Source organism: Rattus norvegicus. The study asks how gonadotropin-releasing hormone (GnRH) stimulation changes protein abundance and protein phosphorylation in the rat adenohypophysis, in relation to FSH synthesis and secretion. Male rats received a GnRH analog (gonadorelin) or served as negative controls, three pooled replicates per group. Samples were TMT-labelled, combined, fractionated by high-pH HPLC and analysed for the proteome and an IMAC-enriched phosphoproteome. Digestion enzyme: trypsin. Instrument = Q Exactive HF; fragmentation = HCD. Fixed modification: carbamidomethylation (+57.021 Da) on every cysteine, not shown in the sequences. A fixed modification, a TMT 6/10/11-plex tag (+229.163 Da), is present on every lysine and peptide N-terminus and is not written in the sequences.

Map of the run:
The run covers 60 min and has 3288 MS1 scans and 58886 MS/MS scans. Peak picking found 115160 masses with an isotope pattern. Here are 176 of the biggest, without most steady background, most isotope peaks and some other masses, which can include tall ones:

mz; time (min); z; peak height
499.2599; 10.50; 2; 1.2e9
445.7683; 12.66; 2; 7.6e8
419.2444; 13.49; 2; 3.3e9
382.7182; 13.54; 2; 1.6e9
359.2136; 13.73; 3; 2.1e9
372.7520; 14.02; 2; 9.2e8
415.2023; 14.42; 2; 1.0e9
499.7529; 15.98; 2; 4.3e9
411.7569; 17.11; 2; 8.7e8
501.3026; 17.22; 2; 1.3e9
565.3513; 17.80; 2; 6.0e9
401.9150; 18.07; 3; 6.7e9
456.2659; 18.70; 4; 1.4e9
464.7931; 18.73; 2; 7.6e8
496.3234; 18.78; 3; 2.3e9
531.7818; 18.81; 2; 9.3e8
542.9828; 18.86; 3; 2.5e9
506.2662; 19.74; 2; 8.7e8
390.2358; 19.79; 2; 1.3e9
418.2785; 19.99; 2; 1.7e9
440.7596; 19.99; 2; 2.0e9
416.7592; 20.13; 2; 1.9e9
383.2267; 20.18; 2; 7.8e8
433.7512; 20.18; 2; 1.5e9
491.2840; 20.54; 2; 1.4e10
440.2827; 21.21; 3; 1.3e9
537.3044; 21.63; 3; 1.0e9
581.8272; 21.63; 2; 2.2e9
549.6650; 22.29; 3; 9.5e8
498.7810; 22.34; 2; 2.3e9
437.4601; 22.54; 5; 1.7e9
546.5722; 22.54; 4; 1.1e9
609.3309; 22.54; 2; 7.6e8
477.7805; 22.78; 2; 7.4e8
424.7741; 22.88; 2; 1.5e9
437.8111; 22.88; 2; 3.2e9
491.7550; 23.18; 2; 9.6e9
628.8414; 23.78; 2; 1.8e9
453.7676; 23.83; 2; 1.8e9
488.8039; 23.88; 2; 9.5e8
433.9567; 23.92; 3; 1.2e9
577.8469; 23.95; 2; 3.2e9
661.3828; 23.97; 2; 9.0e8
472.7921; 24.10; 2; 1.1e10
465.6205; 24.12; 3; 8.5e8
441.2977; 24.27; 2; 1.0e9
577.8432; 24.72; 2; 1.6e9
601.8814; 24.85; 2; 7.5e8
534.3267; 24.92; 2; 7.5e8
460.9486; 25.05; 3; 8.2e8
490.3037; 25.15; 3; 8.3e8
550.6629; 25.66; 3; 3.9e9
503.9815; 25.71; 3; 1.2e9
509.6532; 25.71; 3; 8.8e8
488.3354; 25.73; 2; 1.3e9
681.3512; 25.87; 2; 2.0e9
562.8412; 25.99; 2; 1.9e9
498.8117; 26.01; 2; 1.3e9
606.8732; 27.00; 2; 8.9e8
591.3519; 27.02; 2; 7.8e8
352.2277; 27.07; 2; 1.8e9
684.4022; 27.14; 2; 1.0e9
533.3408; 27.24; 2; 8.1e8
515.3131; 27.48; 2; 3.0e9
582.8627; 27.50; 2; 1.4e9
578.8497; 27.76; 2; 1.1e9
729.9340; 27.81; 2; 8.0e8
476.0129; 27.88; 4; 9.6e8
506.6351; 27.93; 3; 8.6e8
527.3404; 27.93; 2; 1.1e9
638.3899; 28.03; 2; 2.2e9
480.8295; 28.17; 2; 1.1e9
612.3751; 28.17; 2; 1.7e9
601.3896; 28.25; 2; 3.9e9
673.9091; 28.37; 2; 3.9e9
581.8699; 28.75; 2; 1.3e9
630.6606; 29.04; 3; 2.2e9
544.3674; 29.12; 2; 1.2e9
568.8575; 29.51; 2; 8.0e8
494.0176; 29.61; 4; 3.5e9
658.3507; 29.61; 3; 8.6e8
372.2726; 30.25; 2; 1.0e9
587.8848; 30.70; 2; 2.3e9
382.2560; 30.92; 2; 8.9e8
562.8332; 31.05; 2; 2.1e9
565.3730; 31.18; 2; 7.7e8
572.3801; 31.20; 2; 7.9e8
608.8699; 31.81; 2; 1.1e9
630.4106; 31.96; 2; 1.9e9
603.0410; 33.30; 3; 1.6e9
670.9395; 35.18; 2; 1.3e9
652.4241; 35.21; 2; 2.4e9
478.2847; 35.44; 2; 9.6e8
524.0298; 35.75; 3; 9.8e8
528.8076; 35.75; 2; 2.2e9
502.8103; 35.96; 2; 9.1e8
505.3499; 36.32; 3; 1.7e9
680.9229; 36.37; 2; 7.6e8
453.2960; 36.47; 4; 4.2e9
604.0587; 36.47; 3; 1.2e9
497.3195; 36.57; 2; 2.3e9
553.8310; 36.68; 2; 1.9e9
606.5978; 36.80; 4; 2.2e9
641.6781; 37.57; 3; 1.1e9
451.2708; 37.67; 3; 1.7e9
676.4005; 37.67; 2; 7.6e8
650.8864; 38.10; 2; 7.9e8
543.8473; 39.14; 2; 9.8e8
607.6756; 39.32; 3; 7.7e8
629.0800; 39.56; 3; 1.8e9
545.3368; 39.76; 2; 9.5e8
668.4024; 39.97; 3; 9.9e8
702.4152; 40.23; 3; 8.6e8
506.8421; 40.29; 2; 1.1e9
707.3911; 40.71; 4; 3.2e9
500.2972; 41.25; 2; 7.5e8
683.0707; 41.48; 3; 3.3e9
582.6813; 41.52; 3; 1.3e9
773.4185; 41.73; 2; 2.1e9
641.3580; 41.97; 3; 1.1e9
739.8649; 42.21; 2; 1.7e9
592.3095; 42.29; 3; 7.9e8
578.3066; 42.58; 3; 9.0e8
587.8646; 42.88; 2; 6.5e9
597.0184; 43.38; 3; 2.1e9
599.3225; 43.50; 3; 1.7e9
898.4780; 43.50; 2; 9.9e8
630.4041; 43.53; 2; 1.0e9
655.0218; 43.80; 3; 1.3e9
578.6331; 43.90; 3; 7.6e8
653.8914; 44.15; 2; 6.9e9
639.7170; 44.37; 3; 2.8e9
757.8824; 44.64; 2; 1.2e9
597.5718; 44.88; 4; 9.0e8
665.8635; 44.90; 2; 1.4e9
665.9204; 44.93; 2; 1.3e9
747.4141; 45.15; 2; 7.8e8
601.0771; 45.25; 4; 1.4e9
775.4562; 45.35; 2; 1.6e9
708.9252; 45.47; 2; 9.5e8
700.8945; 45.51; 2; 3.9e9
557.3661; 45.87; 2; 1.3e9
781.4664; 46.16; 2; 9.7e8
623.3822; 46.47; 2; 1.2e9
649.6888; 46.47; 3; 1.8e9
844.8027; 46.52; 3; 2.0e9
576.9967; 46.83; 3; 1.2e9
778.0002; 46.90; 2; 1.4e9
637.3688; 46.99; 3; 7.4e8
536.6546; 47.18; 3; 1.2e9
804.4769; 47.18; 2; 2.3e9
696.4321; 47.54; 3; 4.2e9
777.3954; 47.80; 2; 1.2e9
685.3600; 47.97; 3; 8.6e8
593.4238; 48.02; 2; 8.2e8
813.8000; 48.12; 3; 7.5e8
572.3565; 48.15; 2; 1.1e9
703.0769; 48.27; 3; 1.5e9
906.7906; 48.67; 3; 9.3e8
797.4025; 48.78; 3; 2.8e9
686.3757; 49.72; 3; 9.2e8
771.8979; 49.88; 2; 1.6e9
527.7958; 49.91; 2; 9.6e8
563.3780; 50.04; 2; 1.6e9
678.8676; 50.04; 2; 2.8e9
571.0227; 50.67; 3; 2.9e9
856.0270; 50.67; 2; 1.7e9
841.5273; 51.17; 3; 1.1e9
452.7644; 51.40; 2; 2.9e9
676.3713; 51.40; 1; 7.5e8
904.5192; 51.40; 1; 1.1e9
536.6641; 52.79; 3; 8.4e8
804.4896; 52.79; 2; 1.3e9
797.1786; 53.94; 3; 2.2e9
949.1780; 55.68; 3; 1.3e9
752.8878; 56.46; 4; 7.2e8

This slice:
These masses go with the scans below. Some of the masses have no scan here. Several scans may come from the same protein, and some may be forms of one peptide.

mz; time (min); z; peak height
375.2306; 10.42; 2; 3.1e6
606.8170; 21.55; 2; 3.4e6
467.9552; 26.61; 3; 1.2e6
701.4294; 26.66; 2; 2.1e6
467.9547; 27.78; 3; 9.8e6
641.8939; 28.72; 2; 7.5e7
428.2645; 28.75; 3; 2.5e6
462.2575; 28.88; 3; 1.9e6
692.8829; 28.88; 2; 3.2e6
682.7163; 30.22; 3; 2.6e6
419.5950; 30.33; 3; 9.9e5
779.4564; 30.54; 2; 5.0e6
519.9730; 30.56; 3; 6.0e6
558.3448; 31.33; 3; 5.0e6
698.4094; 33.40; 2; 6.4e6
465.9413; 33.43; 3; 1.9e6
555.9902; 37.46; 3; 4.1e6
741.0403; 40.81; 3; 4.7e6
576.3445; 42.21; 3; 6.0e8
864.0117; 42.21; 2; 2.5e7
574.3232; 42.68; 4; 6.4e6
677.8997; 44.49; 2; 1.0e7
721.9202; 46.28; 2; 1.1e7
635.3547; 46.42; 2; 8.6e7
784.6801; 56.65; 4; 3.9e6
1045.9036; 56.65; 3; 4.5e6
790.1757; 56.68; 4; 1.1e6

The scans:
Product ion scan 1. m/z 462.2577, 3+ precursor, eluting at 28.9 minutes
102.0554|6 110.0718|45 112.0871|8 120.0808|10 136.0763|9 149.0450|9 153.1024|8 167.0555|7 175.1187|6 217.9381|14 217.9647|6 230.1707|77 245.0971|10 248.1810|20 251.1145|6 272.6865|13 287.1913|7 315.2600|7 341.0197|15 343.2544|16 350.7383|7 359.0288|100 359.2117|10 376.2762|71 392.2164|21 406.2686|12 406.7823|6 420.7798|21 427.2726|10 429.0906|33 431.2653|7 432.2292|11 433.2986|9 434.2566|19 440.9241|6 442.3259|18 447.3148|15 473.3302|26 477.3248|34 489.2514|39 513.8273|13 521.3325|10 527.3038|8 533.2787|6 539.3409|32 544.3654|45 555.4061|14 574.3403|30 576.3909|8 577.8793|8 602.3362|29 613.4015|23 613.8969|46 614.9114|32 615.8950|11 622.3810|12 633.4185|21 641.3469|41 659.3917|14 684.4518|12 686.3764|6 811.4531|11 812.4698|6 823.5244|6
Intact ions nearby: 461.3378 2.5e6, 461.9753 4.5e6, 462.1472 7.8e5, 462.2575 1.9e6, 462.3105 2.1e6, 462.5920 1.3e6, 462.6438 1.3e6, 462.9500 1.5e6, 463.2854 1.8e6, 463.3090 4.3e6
Peaks accounted for:
  136.08 imm Y
  230.17 intact tag
  376.28 y1
  392.22 y4²⁺
  432.23 b2
  440.92 precursor-CH4SO³⁺
  489.25 b3
  521.33 y2-H2O
  539.34 y2
  574.34 a4
  602.34 b4
  622.38 y3-CH4SO
  686.38 y3
Peptide call: SDGIPM(ox)YK, probability 99%
Protein: Testin (Tes, Q2LAP6)
Likely co-fragmented peptide: EPANIGVTK/3 at m/z 462.95, with y2 477.32, b3 527.30, y3 576.39, y4 633.42, b4 641.35, b6 811.45

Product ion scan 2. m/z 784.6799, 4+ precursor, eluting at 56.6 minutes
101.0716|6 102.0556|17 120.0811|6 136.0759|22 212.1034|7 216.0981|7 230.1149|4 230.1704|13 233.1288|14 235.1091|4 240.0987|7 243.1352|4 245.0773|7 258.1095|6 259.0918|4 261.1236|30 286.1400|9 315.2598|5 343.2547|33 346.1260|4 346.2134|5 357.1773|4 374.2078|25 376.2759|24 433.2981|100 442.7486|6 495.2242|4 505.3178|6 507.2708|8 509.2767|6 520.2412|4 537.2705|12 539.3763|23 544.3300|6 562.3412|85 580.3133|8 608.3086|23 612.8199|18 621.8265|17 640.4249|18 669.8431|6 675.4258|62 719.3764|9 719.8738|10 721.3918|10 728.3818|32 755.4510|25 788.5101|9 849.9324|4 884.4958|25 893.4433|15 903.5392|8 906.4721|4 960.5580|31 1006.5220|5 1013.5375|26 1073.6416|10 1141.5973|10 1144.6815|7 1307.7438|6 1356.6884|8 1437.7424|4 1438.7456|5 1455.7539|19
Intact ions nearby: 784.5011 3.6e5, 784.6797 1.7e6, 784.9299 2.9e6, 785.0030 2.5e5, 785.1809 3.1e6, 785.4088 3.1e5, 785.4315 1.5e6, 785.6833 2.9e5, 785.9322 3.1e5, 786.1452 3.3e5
Peaks accounted for:
  101.07 imm Q
  102.06 imm E
  136.08 imm Y
  212.10 int(QT-H2O)
  216.10 int(TN)
  230.11 int(QT)
  230.17 intact tag
  233.13 int(PY-CO)
  235.11 int(YA)
  240.10 int(EQ-H2O)
  243.14 int(LE)
  245.08 int(DE)
  258.11 int(EQ)
  259.09 int(EE)
  261.12 int(PY)
  286.14 int(IGD)
  315.26 a1
  343.25 b1
  346.13 int(TDE)
  357.18 int(AIGD)
  374.21 int(PYI)
  376.28 y1
  433.30 y2
  537.27 int(PYIY)
  539.38 b3
  544.33 y3-H2O
  562.34 y3
  608.31 int(PYIYA)
  640.42 b4
  675.43 y4
  721.39 int(PYIYAI)
  755.45 b5
  788.51 y5
  884.50 b6
  903.54 y6
  960.56 y7
  1013.54 b7
  1073.64 y8
  1141.60 b8
  1144.68 y9
  1307.74 y10
  1356.69 b10
  1437.74 b11-H2O
  1438.75 b11-H2O M+1
  1455.75 b11
Peptide call: IPVTDEEQTNVPYIYAIGDILEGK, probability 99%
Protein: Thioredoxin reductase 1, cytoplasmic (Txnrd1, O89049)

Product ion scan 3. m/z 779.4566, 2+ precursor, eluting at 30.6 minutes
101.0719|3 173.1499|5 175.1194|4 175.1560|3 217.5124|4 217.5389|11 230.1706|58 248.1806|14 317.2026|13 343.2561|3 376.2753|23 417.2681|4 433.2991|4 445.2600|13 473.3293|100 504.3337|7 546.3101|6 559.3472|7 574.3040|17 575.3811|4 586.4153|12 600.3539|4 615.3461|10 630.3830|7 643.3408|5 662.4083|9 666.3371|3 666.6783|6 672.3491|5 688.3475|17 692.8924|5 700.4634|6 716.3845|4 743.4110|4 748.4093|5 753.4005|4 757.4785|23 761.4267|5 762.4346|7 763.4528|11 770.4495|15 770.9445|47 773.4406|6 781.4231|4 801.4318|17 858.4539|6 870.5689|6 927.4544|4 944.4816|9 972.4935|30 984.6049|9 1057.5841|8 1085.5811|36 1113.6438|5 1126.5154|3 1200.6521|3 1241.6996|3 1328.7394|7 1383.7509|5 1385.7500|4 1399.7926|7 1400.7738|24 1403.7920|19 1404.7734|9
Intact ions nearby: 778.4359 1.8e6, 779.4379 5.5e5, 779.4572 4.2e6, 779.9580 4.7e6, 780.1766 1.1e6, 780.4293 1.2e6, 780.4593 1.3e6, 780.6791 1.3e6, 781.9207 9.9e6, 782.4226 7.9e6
Peaks accounted for:
  101.07 imm Q
  230.17 intact tag
  317.20 b1
  376.28 y1
  417.27 a2
  445.26 b2
  473.33 y2
  546.31 a3
  574.30 b3
  586.42 y3
  688.35 b4
  700.46 y4
  757.48 y5
  770.45 precursor-H2O²⁺
  770.94 precursor-NH3²⁺
  773.44 a5
  801.43 b5
  858.45 b6
  870.57 y6
  972.49 b7
  984.60 y7
  1057.58 a8
  1085.58 b8
  1113.64 y8
  1241.70 y9
Peptide call: SQENLGNLPK, probability 99%
Protein: Protein FAM234A (Fam234a, Q5M7W6)

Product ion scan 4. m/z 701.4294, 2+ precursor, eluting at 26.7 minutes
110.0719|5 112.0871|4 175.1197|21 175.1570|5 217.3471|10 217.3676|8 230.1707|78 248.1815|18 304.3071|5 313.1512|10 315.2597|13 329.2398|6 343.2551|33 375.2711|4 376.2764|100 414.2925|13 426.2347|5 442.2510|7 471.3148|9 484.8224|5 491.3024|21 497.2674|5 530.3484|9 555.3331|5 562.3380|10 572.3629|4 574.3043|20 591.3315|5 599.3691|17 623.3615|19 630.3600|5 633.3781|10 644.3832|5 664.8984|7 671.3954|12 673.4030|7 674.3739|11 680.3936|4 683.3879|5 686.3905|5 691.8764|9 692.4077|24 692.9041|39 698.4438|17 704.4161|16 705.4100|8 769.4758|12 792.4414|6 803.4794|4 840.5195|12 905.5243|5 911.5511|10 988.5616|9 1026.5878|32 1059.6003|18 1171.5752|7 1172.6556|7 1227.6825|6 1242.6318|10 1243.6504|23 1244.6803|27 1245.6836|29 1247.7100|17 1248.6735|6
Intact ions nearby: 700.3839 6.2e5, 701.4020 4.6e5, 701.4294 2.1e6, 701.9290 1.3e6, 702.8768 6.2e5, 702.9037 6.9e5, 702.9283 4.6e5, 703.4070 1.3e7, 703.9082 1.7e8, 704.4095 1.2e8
Peaks accounted for:
  230.17 intact tag
  329.24 b1
  376.28 y1
  562.34 y3
  633.38 y4
  692.90 precursor-NH3²⁺
  698.44 b4
  704.42 y5
  769.48 b5
  840.52 b6
  1026.59 b8
Peptide call: VIQQAAGEK, probability 95%
Protein: non-specific serine/threonine protein kinase (Myo3b, F1LWJ6)

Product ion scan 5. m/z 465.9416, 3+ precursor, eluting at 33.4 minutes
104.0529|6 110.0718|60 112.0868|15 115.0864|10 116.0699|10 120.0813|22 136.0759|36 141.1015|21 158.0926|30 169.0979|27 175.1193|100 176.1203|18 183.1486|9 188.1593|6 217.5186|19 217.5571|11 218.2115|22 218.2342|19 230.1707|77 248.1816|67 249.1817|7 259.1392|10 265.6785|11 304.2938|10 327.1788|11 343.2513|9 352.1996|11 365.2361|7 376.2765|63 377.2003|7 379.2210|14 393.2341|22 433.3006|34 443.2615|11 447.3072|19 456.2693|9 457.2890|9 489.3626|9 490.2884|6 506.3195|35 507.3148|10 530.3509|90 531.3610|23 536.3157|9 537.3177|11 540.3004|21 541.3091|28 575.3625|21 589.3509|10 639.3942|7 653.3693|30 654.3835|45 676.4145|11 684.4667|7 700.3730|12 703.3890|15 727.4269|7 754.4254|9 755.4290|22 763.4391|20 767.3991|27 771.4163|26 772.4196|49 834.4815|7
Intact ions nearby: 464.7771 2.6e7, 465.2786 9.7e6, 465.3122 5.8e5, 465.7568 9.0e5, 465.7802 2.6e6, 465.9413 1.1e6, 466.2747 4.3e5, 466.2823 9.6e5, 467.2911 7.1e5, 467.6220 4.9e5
Peaks accounted for:
  104.05 imm M
  136.08 imm Y
  230.17 intact tag
  265.68 y3²⁺
  365.24 a1
  376.28 y1
  393.23 b1
  433.30 y2
  506.32 b2
  530.35 y3
  767.40 b4
Peptide call: YLM(ox)NVPGK, probability 99%
Protein: Protein FAM234A (Fam234a, Q5M7W6)

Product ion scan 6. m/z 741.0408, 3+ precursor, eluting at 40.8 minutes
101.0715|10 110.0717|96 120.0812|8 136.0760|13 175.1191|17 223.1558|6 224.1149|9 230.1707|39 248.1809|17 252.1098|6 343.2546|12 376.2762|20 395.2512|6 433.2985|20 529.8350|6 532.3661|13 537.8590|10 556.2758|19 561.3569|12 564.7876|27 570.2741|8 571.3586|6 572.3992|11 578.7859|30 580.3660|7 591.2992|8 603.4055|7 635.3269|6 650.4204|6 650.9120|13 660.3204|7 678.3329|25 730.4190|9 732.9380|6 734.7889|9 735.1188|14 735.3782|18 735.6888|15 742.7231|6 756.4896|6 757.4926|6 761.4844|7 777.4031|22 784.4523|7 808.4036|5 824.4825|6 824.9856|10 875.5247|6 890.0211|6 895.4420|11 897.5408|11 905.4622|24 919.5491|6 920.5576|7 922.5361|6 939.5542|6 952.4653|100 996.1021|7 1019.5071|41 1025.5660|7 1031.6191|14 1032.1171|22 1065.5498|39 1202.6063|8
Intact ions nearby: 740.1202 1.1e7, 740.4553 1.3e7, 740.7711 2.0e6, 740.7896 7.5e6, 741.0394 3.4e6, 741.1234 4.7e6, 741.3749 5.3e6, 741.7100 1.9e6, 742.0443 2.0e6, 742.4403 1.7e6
Peaks accounted for:
  101.07 imm Q
  110.07 imm H
  136.08 imm Y
  175.12 y1
  224.11 int(NH-CO)
  230.17 intact tag
  252.11 int(NH)
  570.27 b8-NH3²⁺
  578.79 b8²⁺
  591.30 b3
  635.33 b9²⁺
  660.32 b4-H2O
  678.33 b4
  777.40 b5
  808.40 y6
  895.44 y7
  905.46 b6
  952.47 y8
  1019.51 b7
  1065.55 y9
  1202.61 y10
Peptide call: MTESVQNHIGSLNWGYR, probability 99%
Protein: Thioredoxin reductase 1, cytoplasmic (Txnrd1, O89049)

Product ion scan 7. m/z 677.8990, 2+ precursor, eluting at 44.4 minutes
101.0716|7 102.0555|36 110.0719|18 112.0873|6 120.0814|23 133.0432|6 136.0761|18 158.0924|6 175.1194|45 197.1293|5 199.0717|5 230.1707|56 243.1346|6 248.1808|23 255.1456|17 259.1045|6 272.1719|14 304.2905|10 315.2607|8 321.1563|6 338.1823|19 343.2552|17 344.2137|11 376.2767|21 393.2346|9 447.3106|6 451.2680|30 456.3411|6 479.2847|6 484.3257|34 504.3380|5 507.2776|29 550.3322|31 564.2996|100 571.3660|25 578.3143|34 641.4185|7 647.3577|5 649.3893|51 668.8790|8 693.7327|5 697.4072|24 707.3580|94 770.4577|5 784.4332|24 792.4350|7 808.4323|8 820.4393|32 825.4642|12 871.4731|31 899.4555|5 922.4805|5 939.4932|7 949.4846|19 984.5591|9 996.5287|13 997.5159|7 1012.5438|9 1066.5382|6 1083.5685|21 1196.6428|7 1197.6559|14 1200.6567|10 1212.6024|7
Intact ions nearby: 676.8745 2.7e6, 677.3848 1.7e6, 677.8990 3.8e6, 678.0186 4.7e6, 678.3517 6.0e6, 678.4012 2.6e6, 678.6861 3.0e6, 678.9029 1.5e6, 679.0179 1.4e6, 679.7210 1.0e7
Peaks accounted for:
  101.07 imm Q
  112.09 imm R-NH3
  158.09 y1-NH3
  175.12 y1
  230.17 intact tag
  255.15 y2-NH3
  272.17 y2
  315.26 a1
  343.26 b1
  456.34 b2
  484.33 y4
  571.37 b3
  784.43 y7
  871.47 b6
  899.46 y8
  984.56 b7
  1012.54 y9
Peptide call: LLDGQDLVPR, probability 99%
Protein: Protein FAM234A (Fam234a, Q5M7W6)
Likely co-fragmented peptide: YNAELESGNQFVLYR/3 at m/z 678.02, with y2 338.18, y3 451.27, b2 507.28, y4 550.33, b3 578.31, y5 697.41, b4 707.36, b5 820.44, y6 825.46, b6 949.48, y8 996.53, y10 1212.60

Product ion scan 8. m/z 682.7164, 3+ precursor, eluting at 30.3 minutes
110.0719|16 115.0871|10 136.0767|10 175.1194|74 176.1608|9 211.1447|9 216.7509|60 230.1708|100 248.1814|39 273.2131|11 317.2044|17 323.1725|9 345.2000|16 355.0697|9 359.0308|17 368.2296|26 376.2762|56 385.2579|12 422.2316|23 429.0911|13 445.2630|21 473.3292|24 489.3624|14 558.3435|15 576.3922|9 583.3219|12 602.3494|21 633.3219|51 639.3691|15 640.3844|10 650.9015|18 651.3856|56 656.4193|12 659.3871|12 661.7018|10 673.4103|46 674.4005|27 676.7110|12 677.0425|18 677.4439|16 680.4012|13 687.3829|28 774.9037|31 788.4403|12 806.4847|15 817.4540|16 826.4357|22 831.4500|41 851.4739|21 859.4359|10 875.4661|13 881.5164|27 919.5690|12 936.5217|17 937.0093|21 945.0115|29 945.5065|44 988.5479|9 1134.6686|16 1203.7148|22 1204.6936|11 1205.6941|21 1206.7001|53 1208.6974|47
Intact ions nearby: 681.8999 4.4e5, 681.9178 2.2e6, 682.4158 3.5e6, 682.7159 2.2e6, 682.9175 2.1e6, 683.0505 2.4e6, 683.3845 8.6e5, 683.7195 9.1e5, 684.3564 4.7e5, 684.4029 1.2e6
Peaks accounted for:
  175.12 y1
  230.17 intact tag
  317.20 a1
  323.17 int(PPQ)
  345.20 b1
  368.23 y3-NH3
  385.26 y3
  422.23 b5²⁺
  583.32 b8²⁺
  602.35 y11²⁺
  656.42 y6
  676.71 precursor-H2O³⁺
  677.04 precursor-NH3³⁺
  680.40 y12²⁺
  774.90 b12²⁺
  826.44 b5-NH3
  831.45 b13²⁺
  851.47 y15²⁺
  881.52 y8
  936.52 b15²⁺
  1203.71 y11
Peptide call: DVNERPPQPQASIPLR, probability 99%
Protein: Chondroitin sulfate proteoglycan 4 (Cspg4, Q00657)

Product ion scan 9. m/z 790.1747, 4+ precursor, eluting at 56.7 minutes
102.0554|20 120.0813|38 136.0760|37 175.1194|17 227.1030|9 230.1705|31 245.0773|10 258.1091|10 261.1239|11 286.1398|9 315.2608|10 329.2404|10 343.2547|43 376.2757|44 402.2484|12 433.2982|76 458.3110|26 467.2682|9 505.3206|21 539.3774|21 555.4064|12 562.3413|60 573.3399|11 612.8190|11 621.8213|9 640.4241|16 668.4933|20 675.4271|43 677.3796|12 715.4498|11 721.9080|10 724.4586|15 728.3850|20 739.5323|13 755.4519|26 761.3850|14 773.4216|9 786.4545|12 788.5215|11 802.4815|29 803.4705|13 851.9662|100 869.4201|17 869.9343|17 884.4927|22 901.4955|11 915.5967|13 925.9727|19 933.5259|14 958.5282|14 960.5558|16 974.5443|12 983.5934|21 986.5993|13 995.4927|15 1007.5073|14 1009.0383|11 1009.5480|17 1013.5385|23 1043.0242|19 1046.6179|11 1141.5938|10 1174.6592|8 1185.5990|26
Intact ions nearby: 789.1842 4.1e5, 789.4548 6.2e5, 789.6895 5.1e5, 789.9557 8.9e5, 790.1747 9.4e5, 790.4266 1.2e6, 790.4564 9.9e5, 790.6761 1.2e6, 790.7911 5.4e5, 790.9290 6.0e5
Relative to scan 2, this peptide measures about 21.98 Da heavier. The peaks in common include that scan's b5, b6, b7, b8, y1, y2, y3 and y4.
Peaks accounted for:
  102.06 imm E
  136.08 imm Y
  230.17 intact tag
  245.08 int(DE)
  258.11 int(EQ)
  261.12 int(PY)
  315.26 a1
  343.25 b1
  376.28 y1
  433.30 y2
  539.38 b3
  562.34 y3
  640.42 b4
  675.43 y4
  721.91 y11²⁺
  755.45 b5
  851.97 y13²⁺
  884.49 b6
  901.50 y14²⁺
  958.53 y15²⁺
  1009.04 y16²⁺
  1009.55 y16²⁺ M+1
  1013.54 b7
  1141.59 b8
Peptide call: IPVTDEEQTNVPYIYAIGDILEGK, carrying a sodium ion in place of a proton (+21.982 Da) at an undetermined site, probability 90%
Protein: Thioredoxin reductase 1, cytoplasmic (Txnrd1, O89049)

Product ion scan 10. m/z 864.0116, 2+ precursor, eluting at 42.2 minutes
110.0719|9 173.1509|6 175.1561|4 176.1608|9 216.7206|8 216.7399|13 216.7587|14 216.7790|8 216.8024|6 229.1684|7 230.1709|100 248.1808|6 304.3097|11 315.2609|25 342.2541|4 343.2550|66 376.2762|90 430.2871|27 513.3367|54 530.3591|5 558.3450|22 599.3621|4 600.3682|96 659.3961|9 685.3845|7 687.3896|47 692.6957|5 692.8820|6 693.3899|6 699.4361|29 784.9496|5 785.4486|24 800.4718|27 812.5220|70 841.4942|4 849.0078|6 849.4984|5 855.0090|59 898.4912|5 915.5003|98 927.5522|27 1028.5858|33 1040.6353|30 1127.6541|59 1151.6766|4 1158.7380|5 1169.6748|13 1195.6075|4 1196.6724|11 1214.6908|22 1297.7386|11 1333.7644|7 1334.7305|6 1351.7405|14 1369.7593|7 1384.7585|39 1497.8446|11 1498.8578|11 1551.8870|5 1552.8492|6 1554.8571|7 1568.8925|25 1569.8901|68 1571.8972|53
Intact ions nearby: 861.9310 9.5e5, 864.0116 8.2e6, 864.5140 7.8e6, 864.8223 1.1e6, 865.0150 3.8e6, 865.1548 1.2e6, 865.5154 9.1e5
Peaks accounted for:
  110.07 imm H
  230.17 intact tag
  315.26 a1
  343.26 b1
  376.28 y1
  430.29 b2
  513.34 y2
  558.35 b3
  600.37 y3
  659.40 a4
  687.39 b4
  692.88 y10²⁺
  693.39 y10²⁺ M+1
  699.44 y4
  800.47 b5
  812.52 y5
  855.01 precursor-H2O²⁺
  915.50 b6
  927.55 y6
  1028.59 b7
  1040.64 y7
  1127.65 b8
  1169.67 y8
  1196.67 b9-H2O
  1214.69 b9
  1297.74 y9
  1334.73 b10-NH3
  1351.74 b10
  1384.76 y10
Peptide call: LSQELDLVSHK, probability 99%
Protein: Nucleobindin-2 (Nucb2, Q9JI85)

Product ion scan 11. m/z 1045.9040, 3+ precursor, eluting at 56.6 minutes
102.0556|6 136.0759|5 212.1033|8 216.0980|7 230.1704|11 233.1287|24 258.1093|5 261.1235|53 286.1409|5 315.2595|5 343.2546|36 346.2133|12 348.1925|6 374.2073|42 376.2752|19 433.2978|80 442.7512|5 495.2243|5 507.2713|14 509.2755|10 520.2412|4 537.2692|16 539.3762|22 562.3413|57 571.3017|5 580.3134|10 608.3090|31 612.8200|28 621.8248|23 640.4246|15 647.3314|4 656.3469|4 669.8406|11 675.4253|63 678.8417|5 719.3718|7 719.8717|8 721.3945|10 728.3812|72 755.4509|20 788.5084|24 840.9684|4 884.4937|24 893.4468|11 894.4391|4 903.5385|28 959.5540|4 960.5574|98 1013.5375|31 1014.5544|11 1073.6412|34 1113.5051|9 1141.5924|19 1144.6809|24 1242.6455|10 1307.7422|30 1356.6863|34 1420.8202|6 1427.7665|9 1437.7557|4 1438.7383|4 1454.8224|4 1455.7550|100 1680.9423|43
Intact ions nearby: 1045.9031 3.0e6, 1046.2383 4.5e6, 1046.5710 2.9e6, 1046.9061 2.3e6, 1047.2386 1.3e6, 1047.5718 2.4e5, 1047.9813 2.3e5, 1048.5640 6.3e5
Same neutral mass as scan 2, in a different charge state and at about the same time. Recurring here: that scan's y3, y4, y5, y6, y7, y8, y9 and y10.
Peaks accounted for:
  102.06 imm E
  136.08 imm Y
  216.10 int(TN)
  230.17 intact tag
  233.13 int(PY-CO)
  258.11 int(EQ)
  261.12 int(PY)
  286.14 int(IGD)
  315.26 a1
  343.25 b1
  348.19 int(IYA)
  374.21 int(PYI)
  376.28 y1
  433.30 y2
  537.27 int(PYIY)
  539.38 b3
  562.34 y3
  608.31 int(PYIYA)
  640.42 b4
  675.43 y4
  721.39 int(PYIYAI)
  755.45 b5
  788.51 y5
  840.97 y13²⁺
  884.49 b6
  903.54 y6
  960.56 y7
  1013.54 b7
  1073.64 y8
  1141.59 b8
  1144.68 y9
  1242.65 b9
  1307.74 y10
  1356.69 b10
  1420.82 y11
  1427.77 a11
  1437.76 b11-H2O
  1438.74 b11-NH3
  1455.76 b11
  1680.94 y13
Peptide call: IPVTDEEQTNVPYIYAIGDILEGK, probability 99%
Protein: Thioredoxin reductase 1, cytoplasmic (Txnrd1, O89049)

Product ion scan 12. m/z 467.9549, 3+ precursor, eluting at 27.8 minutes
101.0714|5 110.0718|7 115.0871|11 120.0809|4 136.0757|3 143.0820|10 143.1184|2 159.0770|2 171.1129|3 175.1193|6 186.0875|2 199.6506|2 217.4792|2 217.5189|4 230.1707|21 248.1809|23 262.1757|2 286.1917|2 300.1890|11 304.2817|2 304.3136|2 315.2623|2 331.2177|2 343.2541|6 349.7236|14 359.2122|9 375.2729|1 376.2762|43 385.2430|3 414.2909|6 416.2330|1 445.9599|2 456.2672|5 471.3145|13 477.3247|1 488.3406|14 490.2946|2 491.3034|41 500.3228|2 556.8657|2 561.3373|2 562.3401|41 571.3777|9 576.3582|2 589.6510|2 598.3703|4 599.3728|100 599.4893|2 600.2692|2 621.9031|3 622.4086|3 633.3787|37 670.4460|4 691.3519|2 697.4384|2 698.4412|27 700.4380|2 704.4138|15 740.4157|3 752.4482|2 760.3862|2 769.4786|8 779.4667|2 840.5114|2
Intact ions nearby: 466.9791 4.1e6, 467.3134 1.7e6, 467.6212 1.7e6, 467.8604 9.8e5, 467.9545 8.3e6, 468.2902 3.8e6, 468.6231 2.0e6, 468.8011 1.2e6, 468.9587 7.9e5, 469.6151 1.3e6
Same neutral mass as scan 4, at another charge. The peaks in common include that scan's b4, b5, b6, y1, y3, y4 and y5.
Peaks accounted for:
  101.07 imm Q
  230.17 intact tag
  376.28 y1
  562.34 y3
  633.38 y4
  670.45 a4
  698.44 b4
  704.41 y5
  752.45 b5-NH3
  769.48 b5
  840.51 b6
Peptide call: VIQQAAGEK, probability 95%
Protein: non-specific serine/threonine protein kinase (Myo3b, F1LWJ6)

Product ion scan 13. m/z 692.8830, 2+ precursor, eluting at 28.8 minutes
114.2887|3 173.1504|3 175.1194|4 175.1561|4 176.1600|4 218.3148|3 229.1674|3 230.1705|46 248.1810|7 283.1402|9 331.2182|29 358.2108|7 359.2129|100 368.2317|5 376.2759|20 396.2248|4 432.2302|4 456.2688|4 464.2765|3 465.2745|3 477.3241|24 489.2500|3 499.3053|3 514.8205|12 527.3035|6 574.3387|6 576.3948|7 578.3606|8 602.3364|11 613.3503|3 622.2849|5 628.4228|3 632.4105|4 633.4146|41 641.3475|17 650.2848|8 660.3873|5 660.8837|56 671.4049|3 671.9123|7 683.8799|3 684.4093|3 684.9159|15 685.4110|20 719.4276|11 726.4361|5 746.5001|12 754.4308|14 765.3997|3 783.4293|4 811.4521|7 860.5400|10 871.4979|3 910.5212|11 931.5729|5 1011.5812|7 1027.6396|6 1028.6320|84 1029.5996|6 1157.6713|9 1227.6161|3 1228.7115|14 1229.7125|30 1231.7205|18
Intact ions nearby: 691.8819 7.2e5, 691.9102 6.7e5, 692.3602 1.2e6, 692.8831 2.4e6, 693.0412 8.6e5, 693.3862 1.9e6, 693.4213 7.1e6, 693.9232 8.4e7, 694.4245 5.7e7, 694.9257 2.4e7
Same neutral mass as scan 1, in a different charge state and at about the same time. Recurring here: that scan's b2, b3, b4 and y1.
Peaks accounted for:
  230.17 intact tag
  376.28 y1
  432.23 b2
  489.25 b3
  574.34 a4
  602.34 b4
  660.88 precursor-CH4SO²⁺
  683.88 precursor-H2O²⁺
  719.43 y4-CH4SO
  783.43 y4
Peptide call: SDGIPM(ox)YK, probability 90%
Protein: Testin (Tes, Q2LAP6)

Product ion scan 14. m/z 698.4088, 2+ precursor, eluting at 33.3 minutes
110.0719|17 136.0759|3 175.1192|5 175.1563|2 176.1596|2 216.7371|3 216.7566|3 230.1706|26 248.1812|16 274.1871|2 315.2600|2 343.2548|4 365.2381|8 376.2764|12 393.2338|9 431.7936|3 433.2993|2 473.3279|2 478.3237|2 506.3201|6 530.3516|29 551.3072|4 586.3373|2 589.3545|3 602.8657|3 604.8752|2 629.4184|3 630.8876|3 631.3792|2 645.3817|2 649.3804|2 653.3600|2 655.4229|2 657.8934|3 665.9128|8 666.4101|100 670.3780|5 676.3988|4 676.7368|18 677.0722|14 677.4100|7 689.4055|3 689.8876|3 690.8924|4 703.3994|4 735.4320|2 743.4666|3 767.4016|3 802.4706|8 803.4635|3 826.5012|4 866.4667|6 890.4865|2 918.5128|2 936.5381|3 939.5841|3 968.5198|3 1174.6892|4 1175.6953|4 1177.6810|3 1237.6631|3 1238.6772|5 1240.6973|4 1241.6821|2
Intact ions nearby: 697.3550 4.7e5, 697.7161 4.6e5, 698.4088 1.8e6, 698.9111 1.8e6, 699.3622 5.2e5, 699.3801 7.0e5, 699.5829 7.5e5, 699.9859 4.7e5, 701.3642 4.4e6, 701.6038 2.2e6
Same neutral mass as scan 5, in a different charge state and at about the same time. Shared peaks include that scan's b1, b2, b4, y1, y2 and y3.
Peaks accounted for:
  136.08 imm Y
  230.17 intact tag
  365.24 a1
  376.28 y1
  393.23 b1
  433.30 y2
  478.32 a2
  506.32 b2
  530.35 y3
  589.35 b3-CH4SO
  629.42 y4
  653.36 b3
  666.41 precursor-CH4SO²⁺
  689.41 precursor-H2O²⁺
  689.89 precursor-NH3²⁺
  703.40 b4-CH4SO
  743.47 y5
  767.40 b4
  802.47 b5-CH4SO
  826.50 y6-CH4SO
  866.47 b5
  890.49 y6
  939.58 y7-CH4SO
Peptide call: YLM(ox)NVPGK, probability 99%
Protein: Protein FAM234A (Fam234a, Q5M7W6)

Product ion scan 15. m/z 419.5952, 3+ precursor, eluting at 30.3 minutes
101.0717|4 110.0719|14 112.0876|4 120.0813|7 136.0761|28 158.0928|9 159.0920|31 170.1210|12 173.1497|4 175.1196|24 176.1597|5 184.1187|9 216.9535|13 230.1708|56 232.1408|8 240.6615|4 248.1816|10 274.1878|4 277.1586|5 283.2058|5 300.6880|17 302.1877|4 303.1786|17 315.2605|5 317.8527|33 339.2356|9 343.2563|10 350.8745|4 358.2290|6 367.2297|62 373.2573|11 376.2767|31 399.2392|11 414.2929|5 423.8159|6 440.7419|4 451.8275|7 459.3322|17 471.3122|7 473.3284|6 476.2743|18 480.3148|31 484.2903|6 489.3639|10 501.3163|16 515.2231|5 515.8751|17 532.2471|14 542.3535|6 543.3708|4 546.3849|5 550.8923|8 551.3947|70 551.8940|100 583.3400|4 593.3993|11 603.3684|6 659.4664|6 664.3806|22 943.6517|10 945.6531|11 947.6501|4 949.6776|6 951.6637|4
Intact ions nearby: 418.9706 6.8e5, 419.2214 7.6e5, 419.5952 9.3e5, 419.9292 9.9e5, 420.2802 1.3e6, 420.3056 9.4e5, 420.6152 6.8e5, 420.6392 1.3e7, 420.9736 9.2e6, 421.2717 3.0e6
Peaks accounted for:
  101.07 imm Q
  110.07 imm H
  112.09 imm R-NH3
  136.08 imm Y
  158.09 y1-NH3
  175.12 y1
  184.12 b1²⁺
  230.17 intact tag
  240.66 b2²⁺
  274.19 y2
  339.24 a1
  367.23 b1
  373.26 y3
  480.31 b2
  484.29 y4-NH3
  501.32 y4
  593.40 b3
  664.38 y5
Peptide call: HLLYQVVR, probability 99%
Protein: Chondroitin sulfate proteoglycan 4 (Cspg4, Q00657)

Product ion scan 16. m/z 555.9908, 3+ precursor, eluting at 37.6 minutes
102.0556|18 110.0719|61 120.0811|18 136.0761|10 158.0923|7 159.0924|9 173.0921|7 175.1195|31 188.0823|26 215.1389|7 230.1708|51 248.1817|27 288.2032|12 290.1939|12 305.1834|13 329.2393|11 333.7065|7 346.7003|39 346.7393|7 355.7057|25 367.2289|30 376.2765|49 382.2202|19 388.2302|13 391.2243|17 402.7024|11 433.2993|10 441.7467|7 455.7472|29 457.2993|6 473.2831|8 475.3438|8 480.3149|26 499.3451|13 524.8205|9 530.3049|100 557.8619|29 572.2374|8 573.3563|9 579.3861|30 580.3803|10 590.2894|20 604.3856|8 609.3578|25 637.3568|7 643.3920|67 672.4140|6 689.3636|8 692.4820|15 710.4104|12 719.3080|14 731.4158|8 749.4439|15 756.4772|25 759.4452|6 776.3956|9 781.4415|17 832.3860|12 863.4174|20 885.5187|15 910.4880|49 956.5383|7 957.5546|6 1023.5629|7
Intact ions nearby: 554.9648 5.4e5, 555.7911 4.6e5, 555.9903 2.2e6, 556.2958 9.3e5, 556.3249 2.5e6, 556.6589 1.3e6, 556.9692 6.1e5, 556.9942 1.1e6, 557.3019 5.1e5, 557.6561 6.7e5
Peaks accounted for:
  102.06 imm E
  110.07 imm H
  158.09 y1-NH3
  173.09 int(TA)
  175.12 y1
  230.17 intact tag
  288.20 y2
  305.18 b3²⁺
  346.70 b4-H2O²⁺
  355.71 b4²⁺
  367.23 b1
  382.22 b5-H2O²⁺
  391.22 b5²⁺
  455.75 b6²⁺
  473.28 y4
  480.31 b2
  530.30 y5
  609.36 b3
  643.39 y6
  710.41 b4
  756.48 y7
  781.44 b5
  885.52 y8
  910.49 b6
  1023.56 b7
Peptide call: HLETAEILGANIR, probability 99%
Protein: Hydroxyacid-oxoacid transhydrogenase, mitochondrial (Adhfe1, Q4QQW3)

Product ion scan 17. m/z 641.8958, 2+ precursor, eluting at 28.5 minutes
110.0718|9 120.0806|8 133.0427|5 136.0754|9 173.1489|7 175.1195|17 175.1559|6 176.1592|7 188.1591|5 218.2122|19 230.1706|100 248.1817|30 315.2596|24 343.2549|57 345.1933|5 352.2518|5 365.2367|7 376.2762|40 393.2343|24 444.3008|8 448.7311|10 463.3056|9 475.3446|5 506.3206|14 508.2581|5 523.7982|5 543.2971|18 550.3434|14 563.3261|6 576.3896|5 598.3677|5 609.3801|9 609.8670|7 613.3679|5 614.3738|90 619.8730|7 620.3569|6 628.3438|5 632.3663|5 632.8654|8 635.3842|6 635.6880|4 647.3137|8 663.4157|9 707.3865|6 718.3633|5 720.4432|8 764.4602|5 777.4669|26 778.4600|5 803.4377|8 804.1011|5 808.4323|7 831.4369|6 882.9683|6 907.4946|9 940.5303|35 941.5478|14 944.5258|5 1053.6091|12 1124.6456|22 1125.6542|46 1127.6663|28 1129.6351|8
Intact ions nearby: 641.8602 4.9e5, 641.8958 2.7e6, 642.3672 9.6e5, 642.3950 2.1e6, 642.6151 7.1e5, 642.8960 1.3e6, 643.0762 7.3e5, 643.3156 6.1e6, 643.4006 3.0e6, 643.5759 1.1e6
Peaks accounted for:
  136.08 imm Y
  230.17 intact tag
  315.26 a1
  343.25 b1
  376.28 y1
  475.34 y2
  506.32 b2
  576.39 y3
  620.36 b4
  663.42 y4
  707.39 b5
  720.44 y5
  777.47 y6
  808.43 b6
  907.49 b7
  940.53 y7
Peptide call: LYGGSTVK, probability 99%
Protein: Thioredoxin reductase 1, cytoplasmic (Txnrd1, O89049)

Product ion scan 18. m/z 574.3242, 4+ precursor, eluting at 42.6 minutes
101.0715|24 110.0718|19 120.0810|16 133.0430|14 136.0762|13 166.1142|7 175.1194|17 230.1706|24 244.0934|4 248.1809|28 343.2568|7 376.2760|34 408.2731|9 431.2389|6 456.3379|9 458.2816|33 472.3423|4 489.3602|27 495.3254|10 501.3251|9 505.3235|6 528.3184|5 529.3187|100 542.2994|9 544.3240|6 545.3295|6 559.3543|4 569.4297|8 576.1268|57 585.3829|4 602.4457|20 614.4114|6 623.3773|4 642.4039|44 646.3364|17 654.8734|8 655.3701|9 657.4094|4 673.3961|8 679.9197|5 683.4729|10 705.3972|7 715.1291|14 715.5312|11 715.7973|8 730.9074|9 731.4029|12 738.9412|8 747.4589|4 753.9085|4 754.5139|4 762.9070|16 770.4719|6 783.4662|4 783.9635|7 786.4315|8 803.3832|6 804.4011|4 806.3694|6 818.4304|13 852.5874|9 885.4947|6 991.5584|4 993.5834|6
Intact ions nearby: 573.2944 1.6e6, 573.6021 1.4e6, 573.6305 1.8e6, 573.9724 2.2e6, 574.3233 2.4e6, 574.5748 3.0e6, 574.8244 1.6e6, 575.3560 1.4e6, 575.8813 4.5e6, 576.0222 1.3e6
Peaks accounted for:
  101.07 imm Q
  110.07 imm H
  230.17 intact tag
  244.09 int(QD)
  343.26 b1
  376.28 y1
  458.28 b2
  489.36 y2
  495.33 y6²⁺
  501.33 a3
  529.32 b3
  544.32 y7-NH3²⁺
  602.45 y3
  614.41 a4
  642.40 b4
  654.87 y9²⁺
  655.37 y9²⁺ M+1
  673.40 y10-CH4SO²⁺
  705.40 y10²⁺
  715.53 y4
  730.91 y11-CH4SO²⁺
  731.40 y11-CH4SO²⁺ M+1
  753.91 y11-H2O²⁺
  762.91 y11²⁺
  770.47 b5
  818.43 y12-NH3²⁺
  852.59 y5
  885.49 b6
Peptide call: LDALQDTGM(ox)N(deam)HHLLLK, probability 95%
Protein: Nucleobindin-2 (Nucb2, Q9JI85)

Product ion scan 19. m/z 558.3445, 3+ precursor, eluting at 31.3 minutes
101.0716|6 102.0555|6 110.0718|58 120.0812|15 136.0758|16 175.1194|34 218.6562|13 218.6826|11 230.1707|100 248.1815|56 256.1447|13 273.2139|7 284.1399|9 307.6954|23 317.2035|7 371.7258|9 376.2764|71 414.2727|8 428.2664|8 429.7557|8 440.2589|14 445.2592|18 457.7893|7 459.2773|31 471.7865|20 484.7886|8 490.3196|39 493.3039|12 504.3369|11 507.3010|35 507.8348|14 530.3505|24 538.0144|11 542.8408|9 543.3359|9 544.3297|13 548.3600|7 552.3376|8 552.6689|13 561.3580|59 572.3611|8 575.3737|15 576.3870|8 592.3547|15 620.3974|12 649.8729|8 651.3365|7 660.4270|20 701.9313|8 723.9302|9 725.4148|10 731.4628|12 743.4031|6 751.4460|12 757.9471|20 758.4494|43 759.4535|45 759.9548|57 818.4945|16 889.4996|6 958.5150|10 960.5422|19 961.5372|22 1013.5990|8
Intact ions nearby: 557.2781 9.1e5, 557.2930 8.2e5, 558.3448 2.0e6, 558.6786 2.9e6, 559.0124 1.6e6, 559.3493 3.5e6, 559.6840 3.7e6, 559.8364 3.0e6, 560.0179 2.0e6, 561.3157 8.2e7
Peaks accounted for:
  101.07 imm Q
  230.17 intact tag
  307.70 b3²⁺
  371.73 b4²⁺
  376.28 y1
  428.27 b5²⁺
  471.79 b6²⁺
  490.32 y2
  507.30 b7²⁺
  544.33 y3-NH3
  552.34 precursor-H2O³⁺
  552.67 precursor-NH3³⁺
  561.36 y3
  592.35 b9²⁺
  660.43 y4
  725.41 b4-NH3
  731.46 y5
  818.49 y6
  1013.60 b7
Peptide call: IRDQLSAVANK, probability 99%
Protein: COMM domain containing 9 (Commd9, Q3MIE7)

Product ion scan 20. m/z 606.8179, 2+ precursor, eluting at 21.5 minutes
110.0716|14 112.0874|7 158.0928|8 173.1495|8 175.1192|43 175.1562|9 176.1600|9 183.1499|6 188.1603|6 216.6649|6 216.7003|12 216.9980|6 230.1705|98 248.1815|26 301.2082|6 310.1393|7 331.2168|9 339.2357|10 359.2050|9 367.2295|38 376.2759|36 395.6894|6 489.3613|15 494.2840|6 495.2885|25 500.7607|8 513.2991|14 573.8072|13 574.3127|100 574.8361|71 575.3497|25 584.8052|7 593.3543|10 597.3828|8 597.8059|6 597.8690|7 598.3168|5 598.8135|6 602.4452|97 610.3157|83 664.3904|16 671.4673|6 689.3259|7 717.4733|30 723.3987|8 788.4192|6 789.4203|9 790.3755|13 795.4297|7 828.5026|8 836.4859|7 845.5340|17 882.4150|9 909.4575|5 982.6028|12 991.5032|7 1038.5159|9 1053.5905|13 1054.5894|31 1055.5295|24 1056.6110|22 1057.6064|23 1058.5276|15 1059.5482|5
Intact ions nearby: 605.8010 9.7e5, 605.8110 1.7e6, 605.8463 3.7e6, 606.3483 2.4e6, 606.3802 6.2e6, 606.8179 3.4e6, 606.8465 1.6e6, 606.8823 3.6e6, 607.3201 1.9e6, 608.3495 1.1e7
Peaks accounted for:
  112.09 imm R-NH3
  158.09 y1-NH3
  175.12 y1
  230.17 intact tag
  331.22 b1
  494.28 b2
  575.35 b3-H2O
  593.35 b3
  597.81 precursor-H2O²⁺
  664.39 b4
  795.43 b5
  882.42 y7
  1038.52 b7
Peptide call: TYVAMNER, probability 90%
Protein: UPF0449 protein C19orf25 homolog (Q6AY72)

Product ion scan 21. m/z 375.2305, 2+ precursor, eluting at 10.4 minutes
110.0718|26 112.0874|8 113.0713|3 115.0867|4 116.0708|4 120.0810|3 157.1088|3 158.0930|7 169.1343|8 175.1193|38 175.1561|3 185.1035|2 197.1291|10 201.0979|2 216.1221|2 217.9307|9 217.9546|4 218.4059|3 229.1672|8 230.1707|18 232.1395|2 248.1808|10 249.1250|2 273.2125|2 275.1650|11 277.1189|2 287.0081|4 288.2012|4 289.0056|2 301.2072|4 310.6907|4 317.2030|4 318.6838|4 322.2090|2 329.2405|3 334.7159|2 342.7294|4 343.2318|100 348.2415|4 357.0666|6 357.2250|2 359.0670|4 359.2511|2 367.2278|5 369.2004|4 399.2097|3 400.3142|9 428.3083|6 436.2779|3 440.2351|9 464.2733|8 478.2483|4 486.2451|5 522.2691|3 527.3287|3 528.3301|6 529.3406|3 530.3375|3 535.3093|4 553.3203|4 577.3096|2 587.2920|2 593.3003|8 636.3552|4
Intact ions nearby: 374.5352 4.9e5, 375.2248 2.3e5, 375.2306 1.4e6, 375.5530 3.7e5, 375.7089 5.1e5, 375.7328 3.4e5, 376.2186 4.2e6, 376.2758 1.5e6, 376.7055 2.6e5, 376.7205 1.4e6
Peaks accounted for: -
Peptide call: unknown
Part of the spectrum fits: SFATSSHR/3 at m/z 374.54, with y1 175.12, y3 399.21, b2 464.27, y4 486.25, b3 535.31, y5 587.29, b4 636.36

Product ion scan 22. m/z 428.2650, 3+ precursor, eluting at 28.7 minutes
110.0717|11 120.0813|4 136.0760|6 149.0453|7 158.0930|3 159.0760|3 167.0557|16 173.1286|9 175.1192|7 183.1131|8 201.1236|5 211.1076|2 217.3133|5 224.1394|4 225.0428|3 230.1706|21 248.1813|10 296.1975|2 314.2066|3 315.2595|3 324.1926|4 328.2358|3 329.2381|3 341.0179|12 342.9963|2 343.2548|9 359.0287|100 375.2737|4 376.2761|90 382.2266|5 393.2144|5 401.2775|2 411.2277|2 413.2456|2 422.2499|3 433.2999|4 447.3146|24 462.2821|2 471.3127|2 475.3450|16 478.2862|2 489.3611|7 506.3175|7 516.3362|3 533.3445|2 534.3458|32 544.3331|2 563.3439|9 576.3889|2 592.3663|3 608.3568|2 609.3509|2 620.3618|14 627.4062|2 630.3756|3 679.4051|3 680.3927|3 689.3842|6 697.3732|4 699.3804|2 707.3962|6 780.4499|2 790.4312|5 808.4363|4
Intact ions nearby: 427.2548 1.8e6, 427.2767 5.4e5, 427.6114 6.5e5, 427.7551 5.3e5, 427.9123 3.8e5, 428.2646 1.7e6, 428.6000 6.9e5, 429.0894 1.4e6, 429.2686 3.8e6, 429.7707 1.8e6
Same neutral mass as scan 17, at another charge and at about the same time. Recurring here: scan 17's b1, b2, b4, b5, b6, y1, y2 and y3.
Peaks accounted for:
  136.08 imm Y
  230.17 intact tag
  315.26 a1
  343.25 b1
  376.28 y1
  475.35 y2
  506.32 b2
  563.34 b3
  576.39 y3
  592.37 a4
  620.36 b4
  689.38 b5-H2O
  707.40 b5
  780.45 a6
  790.43 b6-H2O
  808.44 b6
Peptide call: LYGGSTVK, probability 99%
Protein: Thioredoxin reductase 1, cytoplasmic (Txnrd1, O89049)

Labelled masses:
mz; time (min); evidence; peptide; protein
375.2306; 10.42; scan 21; not assigned; -
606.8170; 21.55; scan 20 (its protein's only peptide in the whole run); TYVAMNER; UPF0449 protein C19orf25 homolog (Q6AY72) (rests on one peptide)
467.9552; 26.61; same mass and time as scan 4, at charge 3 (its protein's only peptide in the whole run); VIQQAAGEK; Myo3b (rests on one peptide)
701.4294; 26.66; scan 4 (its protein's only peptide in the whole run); VIQQAAGEK; Myo3b (rests on one peptide)
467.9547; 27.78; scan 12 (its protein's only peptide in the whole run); VIQQAAGEK; Myo3b (rests on one peptide)
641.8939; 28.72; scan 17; LYGGSTVK; Txnrd1
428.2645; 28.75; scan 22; LYGGSTVK; Txnrd1
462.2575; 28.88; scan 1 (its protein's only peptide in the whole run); SDGIPM(ox)YK; Tes (rests on one peptide)
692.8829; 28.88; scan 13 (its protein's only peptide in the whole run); SDGIPM(ox)YK; Tes (rests on one peptide)
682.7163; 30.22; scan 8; DVNERPPQPQASIPLR; Cspg4
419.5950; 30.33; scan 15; HLLYQVVR; Cspg4
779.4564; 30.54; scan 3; SQENLGNLPK; Fam234a
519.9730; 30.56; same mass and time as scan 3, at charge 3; SQENLGNLPK; Fam234a
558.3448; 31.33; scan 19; IRDQLSAVANK; Commd9
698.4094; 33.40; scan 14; YLM(ox)NVPGK; Fam234a
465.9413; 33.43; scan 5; YLM(ox)NVPGK; Fam234a
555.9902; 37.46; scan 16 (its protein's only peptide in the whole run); HLETAEILGANIR; Adhfe1 (rests on one peptide)
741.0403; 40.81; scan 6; MTESVQNHIGSLNWGYR; Txnrd1
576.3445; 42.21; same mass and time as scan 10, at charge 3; LSQELDLVSHK; Nucb2
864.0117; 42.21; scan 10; LSQELDLVSHK; Nucb2
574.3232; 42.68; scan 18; LDALQDTGM(ox)N(deam)HHLLLK; Nucb2
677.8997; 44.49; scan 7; LLDGQDLVPR; Fam234a
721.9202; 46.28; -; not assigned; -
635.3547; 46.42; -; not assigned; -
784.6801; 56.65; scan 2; IPVTDEEQTNVPYIYAIGDILEGK; Txnrd1
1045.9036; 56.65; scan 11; IPVTDEEQTNVPYIYAIGDILEGK; Txnrd1
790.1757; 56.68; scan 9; IPVTDEEQTNVPYIYAIGDILEGK plus a sodium ion in place of a proton (+21.982 Da), site not determined; Txnrd1

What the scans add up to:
- Scans 2, 6, 9, 11, 17 and 22: 3 peptides of Thioredoxin reductase 1, cytoplasmic (Txnrd1, O89049). These scans cover residues 101-117, 316-339 and 357-364 of its 499 residues.
- Scans 3, 5, 7 and 14: 3 peptides of Protein FAM234A (Fam234a, Q5M7W6). These scans cover residues 21-30, 330-337 and 352-361 of its 552 residues.
- Scans 8 and 15: 2 peptides of Chondroitin sulfate proteoglycan 4 (Cspg4, Q00657). These scans cover residues 1621-1628 and 1831-1846 of its 2326 residues.
- Scans 10 and 18: 2 peptides of Nucleobindin-2 (Nucb2, Q9JI85). These scans cover residues 88-98 and 122-137 of its 420 residues.